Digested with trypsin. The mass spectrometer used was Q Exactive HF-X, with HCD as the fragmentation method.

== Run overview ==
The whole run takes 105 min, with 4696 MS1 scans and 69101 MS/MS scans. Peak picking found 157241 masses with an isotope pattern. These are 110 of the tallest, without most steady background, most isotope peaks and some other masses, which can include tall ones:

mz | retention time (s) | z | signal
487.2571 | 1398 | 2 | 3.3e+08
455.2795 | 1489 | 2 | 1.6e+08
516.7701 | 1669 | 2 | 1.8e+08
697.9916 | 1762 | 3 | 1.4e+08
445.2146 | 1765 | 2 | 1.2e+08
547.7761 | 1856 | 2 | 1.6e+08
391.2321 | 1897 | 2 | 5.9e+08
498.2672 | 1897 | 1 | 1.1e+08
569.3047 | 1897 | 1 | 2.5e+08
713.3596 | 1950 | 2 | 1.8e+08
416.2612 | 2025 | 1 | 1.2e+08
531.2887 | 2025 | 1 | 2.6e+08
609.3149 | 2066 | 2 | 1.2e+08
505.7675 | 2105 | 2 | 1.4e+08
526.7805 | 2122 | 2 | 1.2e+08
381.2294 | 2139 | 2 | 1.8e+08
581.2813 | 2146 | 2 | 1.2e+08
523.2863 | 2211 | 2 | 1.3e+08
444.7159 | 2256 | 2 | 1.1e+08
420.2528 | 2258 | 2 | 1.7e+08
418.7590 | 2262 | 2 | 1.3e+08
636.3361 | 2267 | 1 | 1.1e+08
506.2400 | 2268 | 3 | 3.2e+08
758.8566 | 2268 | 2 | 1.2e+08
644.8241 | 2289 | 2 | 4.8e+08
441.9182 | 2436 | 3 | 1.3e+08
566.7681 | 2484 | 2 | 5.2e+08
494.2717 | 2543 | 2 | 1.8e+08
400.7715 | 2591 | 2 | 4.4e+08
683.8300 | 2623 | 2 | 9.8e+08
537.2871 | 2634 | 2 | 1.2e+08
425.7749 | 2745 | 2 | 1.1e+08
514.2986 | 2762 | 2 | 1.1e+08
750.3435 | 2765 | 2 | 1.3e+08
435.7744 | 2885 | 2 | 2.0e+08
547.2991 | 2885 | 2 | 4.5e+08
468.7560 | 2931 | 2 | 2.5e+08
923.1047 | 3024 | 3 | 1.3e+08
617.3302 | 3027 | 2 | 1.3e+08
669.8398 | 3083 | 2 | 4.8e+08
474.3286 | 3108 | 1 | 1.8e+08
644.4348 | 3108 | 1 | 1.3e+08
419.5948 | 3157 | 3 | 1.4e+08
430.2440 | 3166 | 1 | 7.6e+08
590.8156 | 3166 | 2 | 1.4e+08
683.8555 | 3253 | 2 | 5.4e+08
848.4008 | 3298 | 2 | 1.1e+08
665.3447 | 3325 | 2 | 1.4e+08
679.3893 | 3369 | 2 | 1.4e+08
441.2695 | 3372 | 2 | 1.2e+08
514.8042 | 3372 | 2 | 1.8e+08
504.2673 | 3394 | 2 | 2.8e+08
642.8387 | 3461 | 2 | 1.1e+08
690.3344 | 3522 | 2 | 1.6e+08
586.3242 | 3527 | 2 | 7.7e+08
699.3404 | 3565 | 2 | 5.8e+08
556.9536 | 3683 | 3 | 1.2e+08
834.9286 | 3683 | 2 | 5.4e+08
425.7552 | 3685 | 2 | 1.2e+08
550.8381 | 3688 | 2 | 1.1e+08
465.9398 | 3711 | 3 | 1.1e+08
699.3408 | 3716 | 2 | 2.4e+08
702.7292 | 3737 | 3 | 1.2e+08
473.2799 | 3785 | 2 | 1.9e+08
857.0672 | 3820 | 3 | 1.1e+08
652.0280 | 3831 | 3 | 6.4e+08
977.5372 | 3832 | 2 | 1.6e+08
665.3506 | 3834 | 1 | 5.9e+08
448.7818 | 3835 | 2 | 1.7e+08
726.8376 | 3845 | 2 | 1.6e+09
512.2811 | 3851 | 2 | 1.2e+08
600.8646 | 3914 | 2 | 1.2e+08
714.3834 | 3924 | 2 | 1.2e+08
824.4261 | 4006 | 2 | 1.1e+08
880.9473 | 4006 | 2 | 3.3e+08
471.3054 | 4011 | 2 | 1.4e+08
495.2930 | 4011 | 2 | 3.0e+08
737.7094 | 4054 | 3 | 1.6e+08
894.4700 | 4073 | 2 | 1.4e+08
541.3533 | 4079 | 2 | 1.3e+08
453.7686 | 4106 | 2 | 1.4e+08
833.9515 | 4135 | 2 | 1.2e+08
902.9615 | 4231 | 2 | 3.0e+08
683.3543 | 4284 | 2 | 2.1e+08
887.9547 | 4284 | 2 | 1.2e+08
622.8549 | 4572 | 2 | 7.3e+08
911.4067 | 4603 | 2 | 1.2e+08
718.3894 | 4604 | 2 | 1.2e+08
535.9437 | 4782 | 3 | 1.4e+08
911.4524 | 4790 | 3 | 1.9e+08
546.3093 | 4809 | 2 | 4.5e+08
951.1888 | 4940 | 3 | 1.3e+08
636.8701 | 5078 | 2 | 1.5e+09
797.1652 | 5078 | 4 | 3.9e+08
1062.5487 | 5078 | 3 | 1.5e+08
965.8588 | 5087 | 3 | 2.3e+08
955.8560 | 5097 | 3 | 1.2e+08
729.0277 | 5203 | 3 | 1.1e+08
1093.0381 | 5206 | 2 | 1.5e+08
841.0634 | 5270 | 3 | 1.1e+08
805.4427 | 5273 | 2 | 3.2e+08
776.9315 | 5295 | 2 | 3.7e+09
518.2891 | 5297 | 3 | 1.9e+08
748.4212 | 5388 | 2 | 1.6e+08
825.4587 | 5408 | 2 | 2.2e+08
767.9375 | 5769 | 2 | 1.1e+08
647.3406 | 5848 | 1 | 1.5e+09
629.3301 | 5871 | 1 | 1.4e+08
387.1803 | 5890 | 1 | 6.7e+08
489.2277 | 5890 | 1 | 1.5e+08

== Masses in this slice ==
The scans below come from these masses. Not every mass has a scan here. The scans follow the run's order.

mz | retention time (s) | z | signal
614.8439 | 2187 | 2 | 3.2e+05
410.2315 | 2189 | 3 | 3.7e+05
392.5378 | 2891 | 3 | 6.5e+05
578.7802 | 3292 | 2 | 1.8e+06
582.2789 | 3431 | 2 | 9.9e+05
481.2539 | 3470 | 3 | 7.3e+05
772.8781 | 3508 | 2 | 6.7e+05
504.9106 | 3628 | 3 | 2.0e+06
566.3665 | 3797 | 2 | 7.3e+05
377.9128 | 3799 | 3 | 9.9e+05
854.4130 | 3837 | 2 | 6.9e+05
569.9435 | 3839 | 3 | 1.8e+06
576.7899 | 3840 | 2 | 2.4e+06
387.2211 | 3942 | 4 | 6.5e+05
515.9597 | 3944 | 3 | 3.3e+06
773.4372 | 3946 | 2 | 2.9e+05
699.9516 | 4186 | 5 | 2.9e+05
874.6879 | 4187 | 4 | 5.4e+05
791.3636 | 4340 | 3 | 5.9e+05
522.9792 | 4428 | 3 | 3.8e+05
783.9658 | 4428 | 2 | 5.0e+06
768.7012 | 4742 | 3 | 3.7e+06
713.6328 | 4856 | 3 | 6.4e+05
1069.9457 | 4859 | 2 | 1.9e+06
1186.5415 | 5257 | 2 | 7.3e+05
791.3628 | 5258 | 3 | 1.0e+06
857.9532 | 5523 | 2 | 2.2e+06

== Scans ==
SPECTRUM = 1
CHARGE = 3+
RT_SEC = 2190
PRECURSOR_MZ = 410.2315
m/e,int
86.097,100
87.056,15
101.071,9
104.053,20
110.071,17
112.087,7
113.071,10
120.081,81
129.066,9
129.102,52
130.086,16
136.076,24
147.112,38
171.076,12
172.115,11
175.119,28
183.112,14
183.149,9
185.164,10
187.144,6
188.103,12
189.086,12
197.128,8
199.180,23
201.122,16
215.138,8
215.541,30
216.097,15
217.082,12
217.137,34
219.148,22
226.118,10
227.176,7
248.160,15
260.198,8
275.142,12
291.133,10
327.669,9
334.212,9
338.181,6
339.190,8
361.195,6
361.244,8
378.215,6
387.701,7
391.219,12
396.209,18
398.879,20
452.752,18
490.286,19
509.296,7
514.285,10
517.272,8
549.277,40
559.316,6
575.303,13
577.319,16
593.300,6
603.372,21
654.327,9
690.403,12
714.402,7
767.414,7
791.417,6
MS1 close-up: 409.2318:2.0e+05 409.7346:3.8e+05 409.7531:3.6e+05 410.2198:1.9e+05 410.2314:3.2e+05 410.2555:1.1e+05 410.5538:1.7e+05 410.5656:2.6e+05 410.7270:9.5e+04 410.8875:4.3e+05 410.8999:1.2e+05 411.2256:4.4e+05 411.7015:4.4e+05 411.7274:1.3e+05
Proposed sequence: NPILNKPNYR
Confidence: very strong, 99%
Fragment matches: 86.10 = immonium L/I; 87.06 = a1; 112.09 = immonium R-NH3; 136.08 = immonium Y; 175.12 = y1; 275.14 = y4^2+; 338.18 = y2; 339.19 = y5^2+; 387.70 = y6-NH3^2+; 396.21 = y6^2+; 452.75 = y7^2+; 509.30 = y8^2+; 549.28 = y4; 791.42 = y6

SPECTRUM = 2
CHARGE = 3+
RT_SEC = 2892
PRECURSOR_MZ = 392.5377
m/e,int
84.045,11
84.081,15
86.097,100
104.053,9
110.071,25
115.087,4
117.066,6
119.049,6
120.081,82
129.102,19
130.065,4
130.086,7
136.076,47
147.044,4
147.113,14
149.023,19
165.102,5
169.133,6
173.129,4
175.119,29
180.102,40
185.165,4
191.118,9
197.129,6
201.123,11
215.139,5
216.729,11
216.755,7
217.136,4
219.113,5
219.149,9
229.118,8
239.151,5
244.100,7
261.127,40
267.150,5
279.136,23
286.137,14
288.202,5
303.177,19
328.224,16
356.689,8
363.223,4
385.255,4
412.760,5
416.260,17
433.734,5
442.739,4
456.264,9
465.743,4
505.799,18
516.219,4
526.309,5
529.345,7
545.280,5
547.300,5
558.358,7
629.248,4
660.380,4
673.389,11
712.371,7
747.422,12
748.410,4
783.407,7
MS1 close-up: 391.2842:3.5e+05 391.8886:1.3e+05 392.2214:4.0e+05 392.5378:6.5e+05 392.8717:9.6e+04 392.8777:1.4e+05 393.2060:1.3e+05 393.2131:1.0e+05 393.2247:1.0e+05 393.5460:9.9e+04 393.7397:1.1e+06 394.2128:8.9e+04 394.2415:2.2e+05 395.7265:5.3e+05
Proposed sequence: SGFHSMLIQR
Confidence: very strong, 99%
Fragment matches: 84.05 = immonium Q-NH3; 86.10 = immonium L/I; 104.05 = immonium M; 110.07 = immonium H; 117.07 = a2; 120.08 = immonium F; 175.12 = y1; 303.18 = y2; 416.26 = y3; 433.73 = y7-H2O^2+; 442.74 = y7^2+; 516.22 = b5; 529.35 = y4; 629.25 = b6-H2O; 660.38 = y5; 747.42 = y6

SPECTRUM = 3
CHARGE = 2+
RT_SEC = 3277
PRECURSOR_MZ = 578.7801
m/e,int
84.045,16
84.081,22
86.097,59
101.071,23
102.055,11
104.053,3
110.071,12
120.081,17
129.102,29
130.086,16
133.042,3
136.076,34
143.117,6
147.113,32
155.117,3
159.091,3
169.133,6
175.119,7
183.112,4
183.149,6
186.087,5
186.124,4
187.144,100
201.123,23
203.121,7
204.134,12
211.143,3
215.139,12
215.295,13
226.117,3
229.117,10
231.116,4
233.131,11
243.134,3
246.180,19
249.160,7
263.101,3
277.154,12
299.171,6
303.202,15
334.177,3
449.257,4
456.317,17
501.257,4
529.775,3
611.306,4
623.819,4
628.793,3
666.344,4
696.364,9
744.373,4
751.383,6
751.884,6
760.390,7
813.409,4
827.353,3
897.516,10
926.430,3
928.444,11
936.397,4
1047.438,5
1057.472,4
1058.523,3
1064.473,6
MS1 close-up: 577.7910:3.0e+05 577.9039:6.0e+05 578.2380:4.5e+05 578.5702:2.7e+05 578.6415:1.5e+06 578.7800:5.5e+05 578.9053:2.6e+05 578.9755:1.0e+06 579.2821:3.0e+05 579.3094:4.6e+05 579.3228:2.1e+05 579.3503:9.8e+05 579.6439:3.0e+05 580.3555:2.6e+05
Proposed sequence: VEDFYDQIK
Confidence: very strong, 99%
Fragment matches: 84.05 = immonium E-H2O; 84.08 = immonium K-NH3; 86.10 = immonium L/I; 101.07 = immonium Q; 102.06 = immonium E; 120.08 = immonium F; 129.10 = y1-H2O; 130.09 = y1-NH3; 136.08 = immonium Y; 147.11 = y1; 201.12 = a2; 229.12 = b2; 666.34 = y5; 813.41 = y6; 928.44 = y7; 1057.47 = y8

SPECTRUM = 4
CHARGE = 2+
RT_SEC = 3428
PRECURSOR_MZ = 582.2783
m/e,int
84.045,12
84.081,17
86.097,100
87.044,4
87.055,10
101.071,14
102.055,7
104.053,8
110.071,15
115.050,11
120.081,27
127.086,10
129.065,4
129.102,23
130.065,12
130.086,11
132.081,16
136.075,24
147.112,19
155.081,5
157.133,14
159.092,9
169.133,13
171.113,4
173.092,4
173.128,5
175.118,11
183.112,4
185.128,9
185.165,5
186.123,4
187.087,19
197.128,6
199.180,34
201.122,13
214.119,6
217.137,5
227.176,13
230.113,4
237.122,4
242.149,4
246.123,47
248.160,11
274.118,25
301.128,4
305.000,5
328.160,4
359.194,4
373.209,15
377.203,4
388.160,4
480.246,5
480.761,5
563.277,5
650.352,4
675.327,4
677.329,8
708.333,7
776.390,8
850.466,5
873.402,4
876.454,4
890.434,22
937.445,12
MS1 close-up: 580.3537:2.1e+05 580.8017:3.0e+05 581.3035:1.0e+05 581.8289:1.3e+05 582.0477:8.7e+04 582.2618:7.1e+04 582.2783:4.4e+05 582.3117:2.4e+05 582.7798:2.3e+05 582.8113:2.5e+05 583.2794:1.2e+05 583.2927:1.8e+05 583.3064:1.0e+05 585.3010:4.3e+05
Proposed sequence: SWNVNWETK
Confidence: very strong, 99%
Fragment matches: 84.05 = immonium E-H2O; 84.08 = immonium K-NH3; 87.06 = immonium N; 102.06 = immonium E; 129.10 = y1-H2O; 130.09 = y1-NH3; 147.11 = y1; 159.09 = immonium W; 246.12 = a2; 248.16 = y2; 274.12 = b2; 328.16 = NVN internal; 359.19 = y3-H2O; 377.20 = y3; 388.16 = b3; 563.28 = y4; 677.33 = y5; 776.39 = y6; 873.40 = y7-NH3; 890.43 = y7

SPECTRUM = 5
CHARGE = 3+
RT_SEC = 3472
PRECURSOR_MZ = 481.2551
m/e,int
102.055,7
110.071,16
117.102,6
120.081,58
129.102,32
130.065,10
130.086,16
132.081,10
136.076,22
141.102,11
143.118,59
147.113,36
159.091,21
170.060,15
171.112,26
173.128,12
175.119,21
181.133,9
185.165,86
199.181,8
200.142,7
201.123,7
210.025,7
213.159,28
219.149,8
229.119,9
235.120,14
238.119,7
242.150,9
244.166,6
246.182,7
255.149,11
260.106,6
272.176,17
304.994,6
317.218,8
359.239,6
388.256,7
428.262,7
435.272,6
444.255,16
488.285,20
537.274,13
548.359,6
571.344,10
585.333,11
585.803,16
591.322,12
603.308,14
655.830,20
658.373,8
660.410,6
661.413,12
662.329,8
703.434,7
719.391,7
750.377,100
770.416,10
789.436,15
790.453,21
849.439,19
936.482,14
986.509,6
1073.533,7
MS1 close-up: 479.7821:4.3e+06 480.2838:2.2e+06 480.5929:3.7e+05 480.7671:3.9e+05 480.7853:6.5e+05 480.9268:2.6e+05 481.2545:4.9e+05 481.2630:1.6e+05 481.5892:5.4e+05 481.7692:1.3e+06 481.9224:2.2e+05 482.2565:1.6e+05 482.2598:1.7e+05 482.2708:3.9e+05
Proposed sequence: IGTPHFMSPEVVK
Confidence: very strong, 99%
Fragment matches: 102.06 = immonium E; 110.07 = immonium H; 120.08 = immonium F; 129.10 = y1-H2O; 130.09 = y1-NH3; 143.12 = a2; 147.11 = y1; 171.11 = b2; 173.13 = y3^2+; 244.17 = a3; 246.18 = y2; 537.27 = y9^2+; 571.34 = y5; 585.80 = y10^2+; 655.83 = y12-H2O^2+; 658.37 = y6; 936.48 = y8; 1073.53 = y9

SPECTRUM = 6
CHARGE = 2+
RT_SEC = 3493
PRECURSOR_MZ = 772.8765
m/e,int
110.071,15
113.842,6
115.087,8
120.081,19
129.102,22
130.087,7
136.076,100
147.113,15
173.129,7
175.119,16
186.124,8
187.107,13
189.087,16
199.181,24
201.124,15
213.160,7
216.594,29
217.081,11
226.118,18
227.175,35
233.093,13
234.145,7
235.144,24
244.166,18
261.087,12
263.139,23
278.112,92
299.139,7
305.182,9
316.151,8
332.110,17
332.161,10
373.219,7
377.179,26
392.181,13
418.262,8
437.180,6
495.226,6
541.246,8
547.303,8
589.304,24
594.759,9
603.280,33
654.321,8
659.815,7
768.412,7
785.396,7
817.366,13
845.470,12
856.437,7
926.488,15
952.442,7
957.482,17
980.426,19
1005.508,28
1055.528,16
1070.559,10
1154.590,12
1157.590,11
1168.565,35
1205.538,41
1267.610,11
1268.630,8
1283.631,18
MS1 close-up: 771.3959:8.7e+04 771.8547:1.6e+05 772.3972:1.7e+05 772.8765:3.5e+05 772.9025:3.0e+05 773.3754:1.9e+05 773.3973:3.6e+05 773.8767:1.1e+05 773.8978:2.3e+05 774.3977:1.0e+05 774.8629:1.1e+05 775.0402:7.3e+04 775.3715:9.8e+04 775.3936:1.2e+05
Proposed sequence: YNVYC(cam)GQLELASK
Confidence: very strong, 99%
Fragment matches: 129.10 = y1-H2O; 130.09 = y1-NH3; 136.08 = immonium Y; 147.11 = y1; 234.15 = y2; 261.09 = b2-NH3; 278.11 = b2; 305.18 = y3; 377.18 = b3; 418.26 = y4; 547.30 = y5; 845.47 = y8; 980.43 = b8-H2O; 1005.51 = y9; 1168.57 = y10; 1267.61 = y11

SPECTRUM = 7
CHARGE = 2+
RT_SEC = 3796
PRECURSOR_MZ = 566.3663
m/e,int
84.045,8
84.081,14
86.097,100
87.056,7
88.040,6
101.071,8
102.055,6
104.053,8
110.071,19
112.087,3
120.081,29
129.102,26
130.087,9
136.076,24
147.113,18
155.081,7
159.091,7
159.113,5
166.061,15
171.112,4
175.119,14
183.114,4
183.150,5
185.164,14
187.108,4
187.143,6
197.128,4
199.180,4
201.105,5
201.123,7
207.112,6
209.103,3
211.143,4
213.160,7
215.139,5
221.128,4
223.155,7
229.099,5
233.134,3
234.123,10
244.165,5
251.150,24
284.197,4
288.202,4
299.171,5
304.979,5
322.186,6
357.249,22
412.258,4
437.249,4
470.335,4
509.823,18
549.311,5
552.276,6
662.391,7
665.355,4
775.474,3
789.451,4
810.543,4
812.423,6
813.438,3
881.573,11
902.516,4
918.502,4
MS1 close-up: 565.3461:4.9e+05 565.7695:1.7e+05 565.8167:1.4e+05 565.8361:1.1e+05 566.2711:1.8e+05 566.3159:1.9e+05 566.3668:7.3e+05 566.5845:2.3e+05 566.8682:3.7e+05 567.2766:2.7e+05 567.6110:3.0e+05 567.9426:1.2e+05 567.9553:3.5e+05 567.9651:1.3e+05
Proposed sequence: IHAVQILPLK
Confidence: very strong, 99%
Fragment matches: 84.05 = immonium Q-NH3; 84.08 = immonium K-NH3; 86.10 = immonium L/I; 101.07 = immonium Q; 110.07 = immonium H; 129.10 = y1-H2O; 130.09 = y1-NH3; 147.11 = y1; 171.11 = AV internal; 183.15 = LP-CO internal; 209.10 = HA internal; 211.14 = LP internal; 223.16 = a2; 251.15 = b2; 299.17 = AVQ internal; 322.19 = b3; 357.25 = y3; 470.34 = y4; 509.82 = y9^2+; 549.31 = b5; 662.39 = b6; 775.47 = b7; 810.54 = y7; 881.57 = y8

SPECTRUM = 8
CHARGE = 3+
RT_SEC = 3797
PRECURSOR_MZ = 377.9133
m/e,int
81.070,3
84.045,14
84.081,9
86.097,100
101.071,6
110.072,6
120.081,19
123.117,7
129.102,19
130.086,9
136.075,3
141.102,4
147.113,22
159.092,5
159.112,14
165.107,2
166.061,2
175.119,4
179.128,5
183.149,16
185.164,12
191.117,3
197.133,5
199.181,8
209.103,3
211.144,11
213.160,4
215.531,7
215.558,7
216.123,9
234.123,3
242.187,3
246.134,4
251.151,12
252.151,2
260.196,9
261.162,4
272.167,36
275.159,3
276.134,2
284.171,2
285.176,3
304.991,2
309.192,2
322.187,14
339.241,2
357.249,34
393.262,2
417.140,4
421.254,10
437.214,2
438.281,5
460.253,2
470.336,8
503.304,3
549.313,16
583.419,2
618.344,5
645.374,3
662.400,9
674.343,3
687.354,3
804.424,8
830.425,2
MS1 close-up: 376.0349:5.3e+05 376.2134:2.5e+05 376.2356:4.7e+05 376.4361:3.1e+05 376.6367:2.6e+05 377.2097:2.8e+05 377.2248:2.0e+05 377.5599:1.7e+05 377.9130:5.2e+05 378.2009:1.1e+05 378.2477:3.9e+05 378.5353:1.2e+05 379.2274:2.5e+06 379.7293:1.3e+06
The same neutral mass as scan 7, at another charge and at about the same time. The peaks in common include that scan's b2, b3, b5, b6, y1, y3 and y4.
Proposed sequence: IHAVQILPLK
Confidence: very strong, 99%
Fragment matches: 84.05 = immonium Q-NH3; 84.08 = immonium K-NH3; 86.10 = immonium L/I; 101.07 = immonium Q; 110.07 = immonium H; 129.10 = y1-H2O; 130.09 = y1-NH3; 147.11 = y1; 179.13 = y3^2+; 183.15 = LP-CO internal; 209.10 = HA internal; 211.14 = LP internal; 242.19 = y2-H2O; 251.15 = b2; 260.20 = y2; 275.16 = b5^2+; 322.19 = b3; 339.24 = y3-H2O; 357.25 = y3; 393.26 = a4; 421.25 = b4; 470.34 = y4; 549.31 = b5; 583.42 = y5; 645.37 = b6-NH3; 662.40 = b6

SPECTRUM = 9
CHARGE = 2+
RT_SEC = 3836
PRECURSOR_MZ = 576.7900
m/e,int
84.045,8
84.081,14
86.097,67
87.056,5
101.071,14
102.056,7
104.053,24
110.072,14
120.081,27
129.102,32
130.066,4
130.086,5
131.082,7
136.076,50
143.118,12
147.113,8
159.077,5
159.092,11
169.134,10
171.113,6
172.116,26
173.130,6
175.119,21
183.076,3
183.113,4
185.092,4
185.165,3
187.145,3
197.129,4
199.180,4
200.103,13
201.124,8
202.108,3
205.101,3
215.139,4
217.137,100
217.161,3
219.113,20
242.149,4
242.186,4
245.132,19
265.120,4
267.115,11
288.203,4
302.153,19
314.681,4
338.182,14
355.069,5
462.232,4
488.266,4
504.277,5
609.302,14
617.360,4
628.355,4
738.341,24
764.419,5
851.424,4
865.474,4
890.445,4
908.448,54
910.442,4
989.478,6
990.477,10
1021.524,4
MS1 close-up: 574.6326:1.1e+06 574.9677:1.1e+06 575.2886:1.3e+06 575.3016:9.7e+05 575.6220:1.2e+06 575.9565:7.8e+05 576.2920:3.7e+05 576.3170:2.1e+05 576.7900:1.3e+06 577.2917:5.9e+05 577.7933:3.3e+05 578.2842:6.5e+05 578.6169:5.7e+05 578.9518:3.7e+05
Proposed sequence: MIGIEFTGER
Confidence: very strong, 99%
Fragment matches: 84.05 = immonium E-H2O; 86.10 = immonium L/I; 102.06 = immonium E; 104.05 = immonium M; 120.08 = immonium F; 131.08 = TG-CO internal; 143.12 = IG-CO internal; 159.08 = TG internal; 171.11 = IG internal; 175.12 = y1; 217.14 = a2; 245.13 = b2; 302.15 = b3; 462.23 = y4; 609.30 = y5; 738.34 = y6; 851.42 = y7; 890.45 = y8-H2O; 908.45 = y8; 1021.52 = y9

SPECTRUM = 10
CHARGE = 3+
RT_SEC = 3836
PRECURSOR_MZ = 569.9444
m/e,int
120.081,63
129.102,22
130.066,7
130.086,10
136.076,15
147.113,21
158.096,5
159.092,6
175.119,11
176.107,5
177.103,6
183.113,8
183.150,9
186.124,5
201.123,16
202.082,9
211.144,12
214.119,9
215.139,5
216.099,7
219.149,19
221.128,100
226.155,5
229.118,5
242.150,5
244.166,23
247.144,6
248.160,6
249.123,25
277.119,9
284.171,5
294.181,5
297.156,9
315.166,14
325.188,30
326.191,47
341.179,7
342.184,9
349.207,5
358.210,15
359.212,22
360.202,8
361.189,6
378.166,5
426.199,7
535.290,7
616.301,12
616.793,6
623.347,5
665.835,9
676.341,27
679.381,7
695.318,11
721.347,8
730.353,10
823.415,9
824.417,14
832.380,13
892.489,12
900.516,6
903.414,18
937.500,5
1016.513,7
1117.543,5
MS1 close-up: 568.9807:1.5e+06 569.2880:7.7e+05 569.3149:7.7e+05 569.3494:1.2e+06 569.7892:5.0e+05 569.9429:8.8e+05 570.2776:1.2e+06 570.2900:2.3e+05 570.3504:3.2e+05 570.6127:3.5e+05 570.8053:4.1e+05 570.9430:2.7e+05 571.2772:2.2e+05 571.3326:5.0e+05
Proposed sequence: TFEVNTLAHC(cam)WTTK
Confidence: very strong, 99%
Fragment matches: 120.08 = immonium F; 129.10 = y1-H2O; 130.09 = y1-NH3; 147.11 = y1; 159.09 = immonium W; 186.12 = VN-CO internal; 201.12 = EV-CO internal; 214.12 = VN internal; 215.14 = TL internal; 216.10 = NT internal; 221.13 = a2; 229.12 = EV internal; 248.16 = y2; 249.12 = b2; 277.12 = FE internal; 297.16 = VNT-H2O internal; 315.17 = VNT internal; 349.21 = y3; 378.17 = b3; 535.29 = y4; 616.30 = y10^2+; 665.84 = y11^2+; 695.32 = y5; 721.35 = y12-H2O^2+; 730.35 = y12^2+; 832.38 = y6; 903.41 = y7; 1117.54 = y9

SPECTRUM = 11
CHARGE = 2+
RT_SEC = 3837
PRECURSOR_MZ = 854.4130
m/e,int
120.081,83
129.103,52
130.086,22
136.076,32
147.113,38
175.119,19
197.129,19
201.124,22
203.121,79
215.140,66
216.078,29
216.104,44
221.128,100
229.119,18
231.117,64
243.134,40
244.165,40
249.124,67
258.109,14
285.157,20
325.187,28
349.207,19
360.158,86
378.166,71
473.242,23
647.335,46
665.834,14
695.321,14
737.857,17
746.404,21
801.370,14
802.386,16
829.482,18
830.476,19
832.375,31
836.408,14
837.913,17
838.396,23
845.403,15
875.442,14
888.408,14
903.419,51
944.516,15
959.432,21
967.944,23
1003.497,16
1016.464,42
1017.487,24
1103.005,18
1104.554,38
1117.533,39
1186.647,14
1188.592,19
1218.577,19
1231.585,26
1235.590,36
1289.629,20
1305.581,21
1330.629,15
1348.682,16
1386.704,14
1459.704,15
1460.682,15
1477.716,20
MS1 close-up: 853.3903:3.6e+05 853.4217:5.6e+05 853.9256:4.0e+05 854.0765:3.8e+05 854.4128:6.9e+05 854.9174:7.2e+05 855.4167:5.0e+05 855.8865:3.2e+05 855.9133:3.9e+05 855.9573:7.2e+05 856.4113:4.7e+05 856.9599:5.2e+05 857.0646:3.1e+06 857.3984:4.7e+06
Same neutral mass as scan 10, at another charge and at about the same time. The peaks in common include that scan's b3, y1, y3, y5, y6, y7, y9 and y11^2+.
Proposed sequence: TFEVNTLAHC(cam)WTTK
Confidence: very strong, 99%
Fragment matches: 120.08 = immonium F; 129.10 = y1-H2O; 130.09 = y1-NH3; 147.11 = y1; 221.13 = a2; 231.12 = b2-H2O; 249.12 = b2; 349.21 = y3; 360.16 = b3-H2O; 378.17 = b3; 665.83 = y11^2+; 695.32 = y5; 832.38 = y6; 845.40 = precursor-H2O^2+; 903.42 = y7; 1117.53 = y9; 1231.59 = y10; 1459.70 = y12; 1460.68 = b12

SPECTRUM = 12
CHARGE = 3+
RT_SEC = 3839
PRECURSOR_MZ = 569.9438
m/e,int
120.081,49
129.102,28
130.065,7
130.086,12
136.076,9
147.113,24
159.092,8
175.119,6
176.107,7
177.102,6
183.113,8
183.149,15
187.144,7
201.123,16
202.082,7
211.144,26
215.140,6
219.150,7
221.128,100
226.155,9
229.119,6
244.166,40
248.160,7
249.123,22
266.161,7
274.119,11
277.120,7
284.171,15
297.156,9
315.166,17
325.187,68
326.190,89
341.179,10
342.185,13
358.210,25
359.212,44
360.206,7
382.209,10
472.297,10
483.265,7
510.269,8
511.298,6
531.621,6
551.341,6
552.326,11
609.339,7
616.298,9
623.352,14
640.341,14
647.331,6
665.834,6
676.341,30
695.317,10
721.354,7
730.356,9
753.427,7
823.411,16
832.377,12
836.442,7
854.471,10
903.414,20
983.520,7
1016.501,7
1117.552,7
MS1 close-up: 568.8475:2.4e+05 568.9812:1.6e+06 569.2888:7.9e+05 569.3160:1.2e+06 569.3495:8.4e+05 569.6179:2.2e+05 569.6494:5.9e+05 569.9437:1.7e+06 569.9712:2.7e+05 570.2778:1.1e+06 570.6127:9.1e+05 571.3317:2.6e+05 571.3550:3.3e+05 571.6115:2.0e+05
The same precursor as scan 10 and at about the same time. The peaks in common include scan 10's y2, y5, y6, y7, y9, y10^2+, y11^2+ and y12^2+.
Proposed sequence: TFEVNTLAHC(cam)WTTK
Confidence: very strong, 99%
Fragment matches: 120.08 = immonium F; 129.10 = y1-H2O; 130.09 = y1-NH3; 147.11 = y1; 159.09 = immonium W; 221.13 = a2; 248.16 = y2; 249.12 = b2; 297.16 = VNT-H2O internal; 315.17 = VNT internal; 616.30 = y10^2+; 665.83 = y11^2+; 695.32 = y5; 721.35 = y12-H2O^2+; 730.36 = y12^2+; 832.38 = y6; 903.41 = y7; 1016.50 = y8; 1117.55 = y9

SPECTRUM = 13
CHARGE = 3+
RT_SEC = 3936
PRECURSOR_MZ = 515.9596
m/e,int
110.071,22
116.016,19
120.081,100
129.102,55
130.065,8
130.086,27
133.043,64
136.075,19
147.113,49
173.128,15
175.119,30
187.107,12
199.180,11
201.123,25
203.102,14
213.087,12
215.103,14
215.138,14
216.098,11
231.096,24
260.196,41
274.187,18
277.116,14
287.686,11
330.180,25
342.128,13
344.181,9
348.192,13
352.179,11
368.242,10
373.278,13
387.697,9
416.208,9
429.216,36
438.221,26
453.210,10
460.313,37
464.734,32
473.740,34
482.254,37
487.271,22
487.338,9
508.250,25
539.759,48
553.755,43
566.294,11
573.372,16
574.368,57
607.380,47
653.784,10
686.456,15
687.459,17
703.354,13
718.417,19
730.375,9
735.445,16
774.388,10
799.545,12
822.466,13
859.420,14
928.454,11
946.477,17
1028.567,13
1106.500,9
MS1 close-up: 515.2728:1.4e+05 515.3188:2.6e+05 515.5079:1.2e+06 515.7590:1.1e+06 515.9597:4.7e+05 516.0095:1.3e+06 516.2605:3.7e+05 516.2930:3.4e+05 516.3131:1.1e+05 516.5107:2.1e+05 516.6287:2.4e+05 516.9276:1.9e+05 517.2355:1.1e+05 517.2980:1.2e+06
Proposed sequence: KFEIPDELSALKR
Confidence: very strong, 99%
Fragment matches: 120.08 = immonium F; 175.12 = y1; 287.69 = y5^2+; 487.34 = y4; 574.37 = y5; 687.46 = y6; 730.38 = b6; 859.42 = b7; 1028.57 = y9
Likely also present: TEIIILATR (2+), giving 231.10 = b2; 344.18 = b3; 573.37 = y5; 686.46 = y6; 799.55 = y7

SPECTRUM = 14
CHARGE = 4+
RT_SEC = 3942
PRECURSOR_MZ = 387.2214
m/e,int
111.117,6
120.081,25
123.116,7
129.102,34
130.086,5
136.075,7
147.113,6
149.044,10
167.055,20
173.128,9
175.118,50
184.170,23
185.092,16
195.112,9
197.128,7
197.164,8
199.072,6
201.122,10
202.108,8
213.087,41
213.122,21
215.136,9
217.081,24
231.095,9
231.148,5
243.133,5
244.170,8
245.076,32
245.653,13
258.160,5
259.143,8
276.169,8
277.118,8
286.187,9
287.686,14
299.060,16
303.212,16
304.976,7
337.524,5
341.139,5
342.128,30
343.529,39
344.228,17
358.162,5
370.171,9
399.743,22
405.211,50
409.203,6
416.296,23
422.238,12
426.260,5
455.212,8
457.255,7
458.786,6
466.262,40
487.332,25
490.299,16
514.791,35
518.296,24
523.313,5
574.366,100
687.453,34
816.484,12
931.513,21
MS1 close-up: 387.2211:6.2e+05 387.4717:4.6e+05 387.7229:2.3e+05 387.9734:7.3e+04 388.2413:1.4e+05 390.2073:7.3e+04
Same neutral mass as scan 13, at another charge and at about the same time. The peaks in common include scan 13's y1, y4, y5, y5^2+ and y6.
Proposed sequence: KFEIPDELSALKR
Confidence: very strong, 99%
Fragment matches: 120.08 = immonium F; 173.13 = LS-CO internal; 175.12 = y1; 185.09 = PD-CO internal; 201.12 = LS internal; 213.09 = PD internal; 215.14 = EI-CO internal; 217.08 = DE-CO internal; 243.13 = EI internal; 244.17 = y4^2+; 245.08 = DE internal; 258.16 = b2-H2O; 259.14 = b2-NH3; 276.17 = b2; 277.12 = FE internal; 286.19 = y2-NH3; 287.69 = y5^2+; 303.21 = y2; 342.13 = PDE internal; 343.53 = y9^3+; 344.23 = y6^2+; 358.16 = DEL internal; 399.74 = y7-H2O^2+; 405.21 = b3; 416.30 = y3; 455.21 = EIPD internal; 457.26 = y8-H2O^2+; 466.26 = y8^2+; 487.33 = y4; 490.30 = a4; 514.79 = y9^2+; 518.30 = b4; 574.37 = y5; 687.45 = y6; 816.48 = y7; 931.51 = y8

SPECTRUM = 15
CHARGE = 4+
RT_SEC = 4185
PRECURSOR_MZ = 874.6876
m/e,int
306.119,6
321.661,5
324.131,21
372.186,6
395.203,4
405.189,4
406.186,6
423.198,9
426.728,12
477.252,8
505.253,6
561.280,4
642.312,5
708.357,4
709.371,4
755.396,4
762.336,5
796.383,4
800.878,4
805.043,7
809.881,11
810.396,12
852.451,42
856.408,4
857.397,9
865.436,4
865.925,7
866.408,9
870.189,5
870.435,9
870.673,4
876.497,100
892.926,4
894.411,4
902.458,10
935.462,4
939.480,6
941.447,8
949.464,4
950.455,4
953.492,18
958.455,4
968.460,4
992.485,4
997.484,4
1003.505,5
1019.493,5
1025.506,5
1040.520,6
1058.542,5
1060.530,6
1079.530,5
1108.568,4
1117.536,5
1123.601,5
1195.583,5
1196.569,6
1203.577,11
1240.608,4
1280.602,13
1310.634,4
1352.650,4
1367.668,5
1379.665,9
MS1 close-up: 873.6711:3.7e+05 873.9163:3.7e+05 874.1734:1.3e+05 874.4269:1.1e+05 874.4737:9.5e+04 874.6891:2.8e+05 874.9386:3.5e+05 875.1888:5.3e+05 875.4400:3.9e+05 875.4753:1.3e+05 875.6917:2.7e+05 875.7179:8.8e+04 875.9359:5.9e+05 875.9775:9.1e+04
Proposed sequence: no peptide assigned

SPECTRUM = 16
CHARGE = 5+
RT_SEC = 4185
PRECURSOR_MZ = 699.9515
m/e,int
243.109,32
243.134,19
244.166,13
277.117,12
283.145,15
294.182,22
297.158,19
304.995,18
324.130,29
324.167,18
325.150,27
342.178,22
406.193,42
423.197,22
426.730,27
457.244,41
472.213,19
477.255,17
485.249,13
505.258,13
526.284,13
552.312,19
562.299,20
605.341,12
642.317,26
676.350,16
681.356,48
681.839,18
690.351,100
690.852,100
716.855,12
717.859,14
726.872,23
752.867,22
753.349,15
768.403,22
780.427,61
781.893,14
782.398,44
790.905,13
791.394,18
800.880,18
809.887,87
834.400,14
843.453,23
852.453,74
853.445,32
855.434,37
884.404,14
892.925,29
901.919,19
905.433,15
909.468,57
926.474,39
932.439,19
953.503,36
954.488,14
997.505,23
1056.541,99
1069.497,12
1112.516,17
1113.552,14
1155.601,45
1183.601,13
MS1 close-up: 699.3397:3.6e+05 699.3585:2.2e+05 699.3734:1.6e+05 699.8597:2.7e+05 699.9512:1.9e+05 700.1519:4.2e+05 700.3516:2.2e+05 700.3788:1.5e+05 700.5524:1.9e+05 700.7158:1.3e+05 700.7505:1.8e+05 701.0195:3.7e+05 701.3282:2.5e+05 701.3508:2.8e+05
Proposed sequence: EGHVAAASM(ox)LLE(me)HGANPSIQTNNGLTPLHVC(cam)AR
Confidence: very weak, 25%
Fragment matches: 243.11 = GAN internal; 283.15 = b6^2+; 324.13 = b3; 406.19 = y3; 423.20 = b4; 426.73 = y7^2+; 457.24 = IQTN internal; 477.26 = y8^2+; 505.26 = y4; 642.32 = y5; 676.35 = y12^2+; 726.87 = y13^2+; 752.87 = b15^2+; 781.89 = y14-H2O^2+; 782.40 = y14-NH3^2+; 790.91 = y14^2+; 800.88 = b16-H2O^2+; 809.89 = b16^2+; 852.45 = y7; 892.93 = b18-H2O^2+; 953.50 = y8

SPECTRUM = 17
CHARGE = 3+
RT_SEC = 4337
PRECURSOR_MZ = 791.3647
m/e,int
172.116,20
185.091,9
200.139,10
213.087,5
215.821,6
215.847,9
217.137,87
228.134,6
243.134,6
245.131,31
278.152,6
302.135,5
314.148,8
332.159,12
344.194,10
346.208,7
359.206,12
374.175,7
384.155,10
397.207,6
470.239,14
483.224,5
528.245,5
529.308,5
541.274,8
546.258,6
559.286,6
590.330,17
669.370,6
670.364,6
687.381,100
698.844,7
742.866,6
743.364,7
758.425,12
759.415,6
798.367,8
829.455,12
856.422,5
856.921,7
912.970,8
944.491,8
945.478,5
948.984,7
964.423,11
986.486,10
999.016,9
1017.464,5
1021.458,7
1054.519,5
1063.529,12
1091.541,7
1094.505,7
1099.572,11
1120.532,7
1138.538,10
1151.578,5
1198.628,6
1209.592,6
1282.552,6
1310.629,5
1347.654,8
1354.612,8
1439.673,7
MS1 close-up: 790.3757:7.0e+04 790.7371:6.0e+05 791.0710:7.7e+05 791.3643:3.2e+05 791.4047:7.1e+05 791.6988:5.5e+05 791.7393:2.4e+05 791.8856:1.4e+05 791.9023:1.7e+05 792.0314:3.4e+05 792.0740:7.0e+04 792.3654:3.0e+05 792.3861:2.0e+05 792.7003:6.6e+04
Proposed sequence: PSFLGMESAGIHETC(cam)YNSIMK
Confidence: moderate, 65%
Fragment matches: 185.09 = b2; 278.15 = y2; 314.15 = b3-H2O; 332.16 = b3; 964.42 = y17^2+; 1282.55 = y10

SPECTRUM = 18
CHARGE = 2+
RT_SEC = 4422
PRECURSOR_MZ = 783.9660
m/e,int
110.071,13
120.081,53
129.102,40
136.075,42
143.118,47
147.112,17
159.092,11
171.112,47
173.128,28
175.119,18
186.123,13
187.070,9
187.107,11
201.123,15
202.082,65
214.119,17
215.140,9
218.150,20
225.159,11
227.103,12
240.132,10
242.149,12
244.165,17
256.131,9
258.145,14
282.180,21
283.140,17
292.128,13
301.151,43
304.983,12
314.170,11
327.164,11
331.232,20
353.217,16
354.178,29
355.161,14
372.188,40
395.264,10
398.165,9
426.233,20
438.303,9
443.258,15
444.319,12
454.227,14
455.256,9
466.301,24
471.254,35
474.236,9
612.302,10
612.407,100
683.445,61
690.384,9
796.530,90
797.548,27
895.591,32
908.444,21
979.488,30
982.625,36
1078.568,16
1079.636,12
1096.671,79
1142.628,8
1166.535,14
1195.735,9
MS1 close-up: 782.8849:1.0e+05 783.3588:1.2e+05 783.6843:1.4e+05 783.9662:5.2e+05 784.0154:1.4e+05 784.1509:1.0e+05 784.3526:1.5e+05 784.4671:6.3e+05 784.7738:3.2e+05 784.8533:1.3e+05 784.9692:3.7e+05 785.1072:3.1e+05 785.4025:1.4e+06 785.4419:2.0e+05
Proposed sequence: AVSNVNTVIAPALLGK
Confidence: strong, 90%
Fragment matches: 129.10 = y1-H2O; 143.12 = a2; 147.11 = y1; 171.11 = b2; 186.12 = y2-H2O; 187.11 = y2-NH3; 240.13 = b3-H2O; 258.15 = b3; 282.18 = IAP internal; 283.14 = VSN-H2O internal; 301.15 = VSN internal; 353.22 = IAPA internal; 354.18 = b4-H2O; 355.16 = b4-NH3; 372.19 = b4; 395.26 = PALL internal; 443.26 = a5; 454.23 = b5-NH3; 471.25 = b5; 982.63 = y10; 1079.64 = y11-NH3; 1096.67 = y11; 1195.74 = y12

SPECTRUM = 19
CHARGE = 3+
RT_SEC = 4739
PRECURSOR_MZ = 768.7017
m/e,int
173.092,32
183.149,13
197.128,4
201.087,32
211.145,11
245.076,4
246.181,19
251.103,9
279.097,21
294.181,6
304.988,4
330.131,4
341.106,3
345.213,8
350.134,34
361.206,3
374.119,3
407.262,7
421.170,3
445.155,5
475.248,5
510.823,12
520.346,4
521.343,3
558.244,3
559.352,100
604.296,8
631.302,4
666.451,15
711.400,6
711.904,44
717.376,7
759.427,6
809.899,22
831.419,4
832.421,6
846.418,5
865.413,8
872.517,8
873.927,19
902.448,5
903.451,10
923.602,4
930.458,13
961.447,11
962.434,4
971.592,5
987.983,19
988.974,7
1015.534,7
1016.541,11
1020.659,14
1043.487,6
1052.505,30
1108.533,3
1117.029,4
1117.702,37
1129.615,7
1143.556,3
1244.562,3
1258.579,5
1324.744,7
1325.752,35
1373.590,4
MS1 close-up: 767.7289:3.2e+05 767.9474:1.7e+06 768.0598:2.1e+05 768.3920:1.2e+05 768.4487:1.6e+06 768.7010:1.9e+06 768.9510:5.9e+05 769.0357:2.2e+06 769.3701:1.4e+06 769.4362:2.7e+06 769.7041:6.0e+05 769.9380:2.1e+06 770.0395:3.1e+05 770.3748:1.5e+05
Proposed sequence: AEEDLQSIRDSVDELENDVK
Confidence: very strong, 99%
Fragment matches: 173.09 = a2; 201.09 = b2; 246.18 = y2; 330.13 = b3; 361.21 = y3; 374.12 = EED internal; 445.16 = b4; 475.25 = y4; 558.24 = b5; 604.30 = y5; 717.38 = y6; 809.90 = y14^2+; 846.42 = y7; 865.41 = y15-NH3^2+; 873.93 = y15^2+; 961.45 = y8; 987.98 = y17^2+; 1043.49 = y9-NH3; 1052.51 = y18^2+; 1117.03 = y19^2+; 1244.56 = b11
Likely also present: LPPVILASLGNDPTK (2+), giving 211.15 = b2; 345.21 = y3; 407.26 = b4; 520.35 = b5; 631.30 = y6; 831.42 = y8; 1015.53 = y10; 1324.74 = y13

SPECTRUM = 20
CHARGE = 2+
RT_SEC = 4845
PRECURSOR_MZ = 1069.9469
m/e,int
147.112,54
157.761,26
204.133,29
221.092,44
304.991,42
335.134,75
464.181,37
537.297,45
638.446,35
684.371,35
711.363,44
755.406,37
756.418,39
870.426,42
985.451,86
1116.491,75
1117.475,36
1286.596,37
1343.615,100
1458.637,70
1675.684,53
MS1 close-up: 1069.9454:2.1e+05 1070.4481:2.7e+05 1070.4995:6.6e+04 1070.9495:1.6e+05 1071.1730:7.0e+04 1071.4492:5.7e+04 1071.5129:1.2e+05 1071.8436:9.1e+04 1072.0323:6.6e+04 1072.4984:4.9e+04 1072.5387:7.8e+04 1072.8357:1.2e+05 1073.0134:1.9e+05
Proposed sequence: YGNDGC(cam)EGGLMDDAFNYIK
Confidence: very strong, 99%
Fragment matches: 147.11 = y1; 221.09 = b2; 335.13 = b3; 537.30 = y4; 684.37 = y5; 755.41 = y6; 870.43 = y7; 985.45 = y8; 1116.49 = y9; 1286.60 = y11; 1343.62 = y12

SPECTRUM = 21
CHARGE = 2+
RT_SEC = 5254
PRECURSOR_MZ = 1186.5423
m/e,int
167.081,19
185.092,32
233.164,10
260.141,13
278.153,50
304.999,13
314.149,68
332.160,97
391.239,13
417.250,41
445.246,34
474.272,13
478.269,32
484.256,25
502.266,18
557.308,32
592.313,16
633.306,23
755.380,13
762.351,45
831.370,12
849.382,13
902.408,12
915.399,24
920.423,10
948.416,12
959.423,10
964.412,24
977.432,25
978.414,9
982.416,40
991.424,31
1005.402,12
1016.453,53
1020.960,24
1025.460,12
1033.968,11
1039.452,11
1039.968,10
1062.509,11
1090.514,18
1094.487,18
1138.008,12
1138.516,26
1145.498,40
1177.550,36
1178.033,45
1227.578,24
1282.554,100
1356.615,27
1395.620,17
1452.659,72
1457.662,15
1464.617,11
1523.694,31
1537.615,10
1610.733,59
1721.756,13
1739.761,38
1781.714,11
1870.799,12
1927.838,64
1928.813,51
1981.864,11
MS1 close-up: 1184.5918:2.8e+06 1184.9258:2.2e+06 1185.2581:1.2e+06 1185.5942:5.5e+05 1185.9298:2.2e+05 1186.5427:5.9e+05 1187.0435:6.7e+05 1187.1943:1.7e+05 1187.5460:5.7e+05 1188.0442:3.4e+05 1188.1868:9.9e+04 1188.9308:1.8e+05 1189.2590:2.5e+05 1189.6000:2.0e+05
Proposed sequence: PSFLGMESAGIHETC(cam)YNSIMK
Confidence: very strong, 99%
Fragment matches: 167.08 = b2-H2O; 185.09 = b2; 260.14 = y2-H2O; 278.15 = y2; 314.15 = b3-H2O; 332.16 = b3; 391.24 = y3; 417.25 = a4; 445.25 = b4; 474.27 = a5; 478.27 = y4; 484.26 = b5-H2O; 502.27 = b5; 592.31 = y5; 633.31 = b6; 755.38 = y6; 762.35 = b7; 831.37 = b8-H2O; 849.38 = b8; 902.41 = b9-H2O; 915.40 = y7; 920.42 = b9; 959.42 = b10-H2O; 964.41 = y17^2+; 977.43 = b10; 982.42 = b18-H2O^2+; 991.42 = b18^2+; 1016.45 = y8; 1020.96 = y18^2+; 1039.45 = b19-NH3^2+; 1090.51 = b11; 1094.49 = y19^2+; 1138.01 = y20^2+; 1138.52 = y20^2+ isotope; 1145.50 = y9; 1177.55 = precursor-H2O^2+; 1178.03 = precursor-NH3^2+; 1227.58 = b12; 1282.55 = y10; 1356.62 = b13; 1395.62 = y11; 1452.66 = y12; 1457.66 = b14; 1523.69 = y13; 1610.73 = y14; 1721.76 = y15-H2O; 1739.76 = y15; 1870.80 = y16; 1927.84 = y17; 1981.86 = b18

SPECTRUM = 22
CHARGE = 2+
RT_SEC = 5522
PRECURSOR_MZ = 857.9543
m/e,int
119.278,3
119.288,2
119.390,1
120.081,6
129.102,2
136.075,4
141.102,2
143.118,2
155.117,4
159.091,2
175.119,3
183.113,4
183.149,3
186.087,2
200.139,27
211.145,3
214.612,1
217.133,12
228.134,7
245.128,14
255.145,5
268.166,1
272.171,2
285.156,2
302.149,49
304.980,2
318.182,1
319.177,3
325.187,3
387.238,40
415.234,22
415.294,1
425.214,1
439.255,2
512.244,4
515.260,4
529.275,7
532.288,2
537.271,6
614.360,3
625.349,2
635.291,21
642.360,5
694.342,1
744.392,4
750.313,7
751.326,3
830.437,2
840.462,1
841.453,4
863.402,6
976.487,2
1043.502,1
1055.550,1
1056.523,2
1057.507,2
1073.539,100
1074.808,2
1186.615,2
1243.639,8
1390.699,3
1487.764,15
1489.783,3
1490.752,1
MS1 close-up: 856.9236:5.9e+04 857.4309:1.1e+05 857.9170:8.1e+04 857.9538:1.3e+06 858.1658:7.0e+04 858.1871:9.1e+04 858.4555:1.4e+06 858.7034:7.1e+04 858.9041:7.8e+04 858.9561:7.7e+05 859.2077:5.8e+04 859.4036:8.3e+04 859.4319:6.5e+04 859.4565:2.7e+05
Proposed sequence: NIPFGIPLIDGGMNTR
Confidence: very strong, 99%
Fragment matches: 120.08 = immonium F; 175.12 = y1; 183.15 = IP-CO internal; 200.14 = a2; 211.15 = IP internal; 217.13 = PF-CO internal; 228.13 = b2; 245.13 = PF internal; 268.17 = GIP internal; 302.15 = PFG internal; 318.18 = FGI internal; 325.19 = b3; 415.23 = IPFG internal; 439.26 = PLID internal; 512.24 = b5-NH3; 529.28 = b5; 537.27 = y10^2+; 614.36 = a6; 635.29 = y6; 642.36 = b6; 744.39 = y14^2+; 750.31 = y7; 863.40 = y8; 976.49 = y9; 1056.52 = y10-NH3; 1073.54 = y10; 1186.62 = y11; 1243.64 = y12; 1390.70 = y13; 1487.76 = y14

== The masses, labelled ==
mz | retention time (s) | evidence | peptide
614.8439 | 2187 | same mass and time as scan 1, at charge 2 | NPILNKPNYR
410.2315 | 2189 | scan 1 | NPILNKPNYR
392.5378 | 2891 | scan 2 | SGFHSMLIQR
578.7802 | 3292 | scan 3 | VEDFYDQIK
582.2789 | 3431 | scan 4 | SWNVNWETK
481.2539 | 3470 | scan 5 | IGTPHFMSPEVVK
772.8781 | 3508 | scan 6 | YNVYC(cam)GQLELASK
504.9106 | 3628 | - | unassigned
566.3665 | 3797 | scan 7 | IHAVQILPLK
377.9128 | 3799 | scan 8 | IHAVQILPLK
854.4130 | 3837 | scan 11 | TFEVNTLAHC(cam)WTTK
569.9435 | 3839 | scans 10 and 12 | TFEVNTLAHC(cam)WTTK
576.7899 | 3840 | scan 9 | MIGIEFTGER
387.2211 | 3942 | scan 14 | KFEIPDELSALKR
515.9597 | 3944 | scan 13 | KFEIPDELSALKR
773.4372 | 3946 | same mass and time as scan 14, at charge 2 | KFEIPDELSALKR
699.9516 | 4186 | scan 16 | EGHVAAASM(ox)LLE(me)HGANPSIQTNNGLTPLHVC(cam)AR (only a guess)
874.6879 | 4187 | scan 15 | unassigned
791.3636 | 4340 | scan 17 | PSFLGMESAGIHETC(cam)YNSIMK (uncertain)
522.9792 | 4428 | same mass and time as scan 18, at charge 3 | AVSNVNTVIAPALLGK
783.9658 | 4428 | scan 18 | AVSNVNTVIAPALLGK
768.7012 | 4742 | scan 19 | AEEDLQSIRDSVDELENDVK
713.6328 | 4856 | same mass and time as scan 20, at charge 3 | YGNDGC(cam)EGGLMDDAFNYIK
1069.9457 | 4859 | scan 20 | YGNDGC(cam)EGGLMDDAFNYIK
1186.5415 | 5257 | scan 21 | PSFLGMESAGIHETC(cam)YNSIMK
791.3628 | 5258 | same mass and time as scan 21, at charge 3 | PSFLGMESAGIHETC(cam)YNSIMK
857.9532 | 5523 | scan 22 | NIPFGIPLIDGGMNTR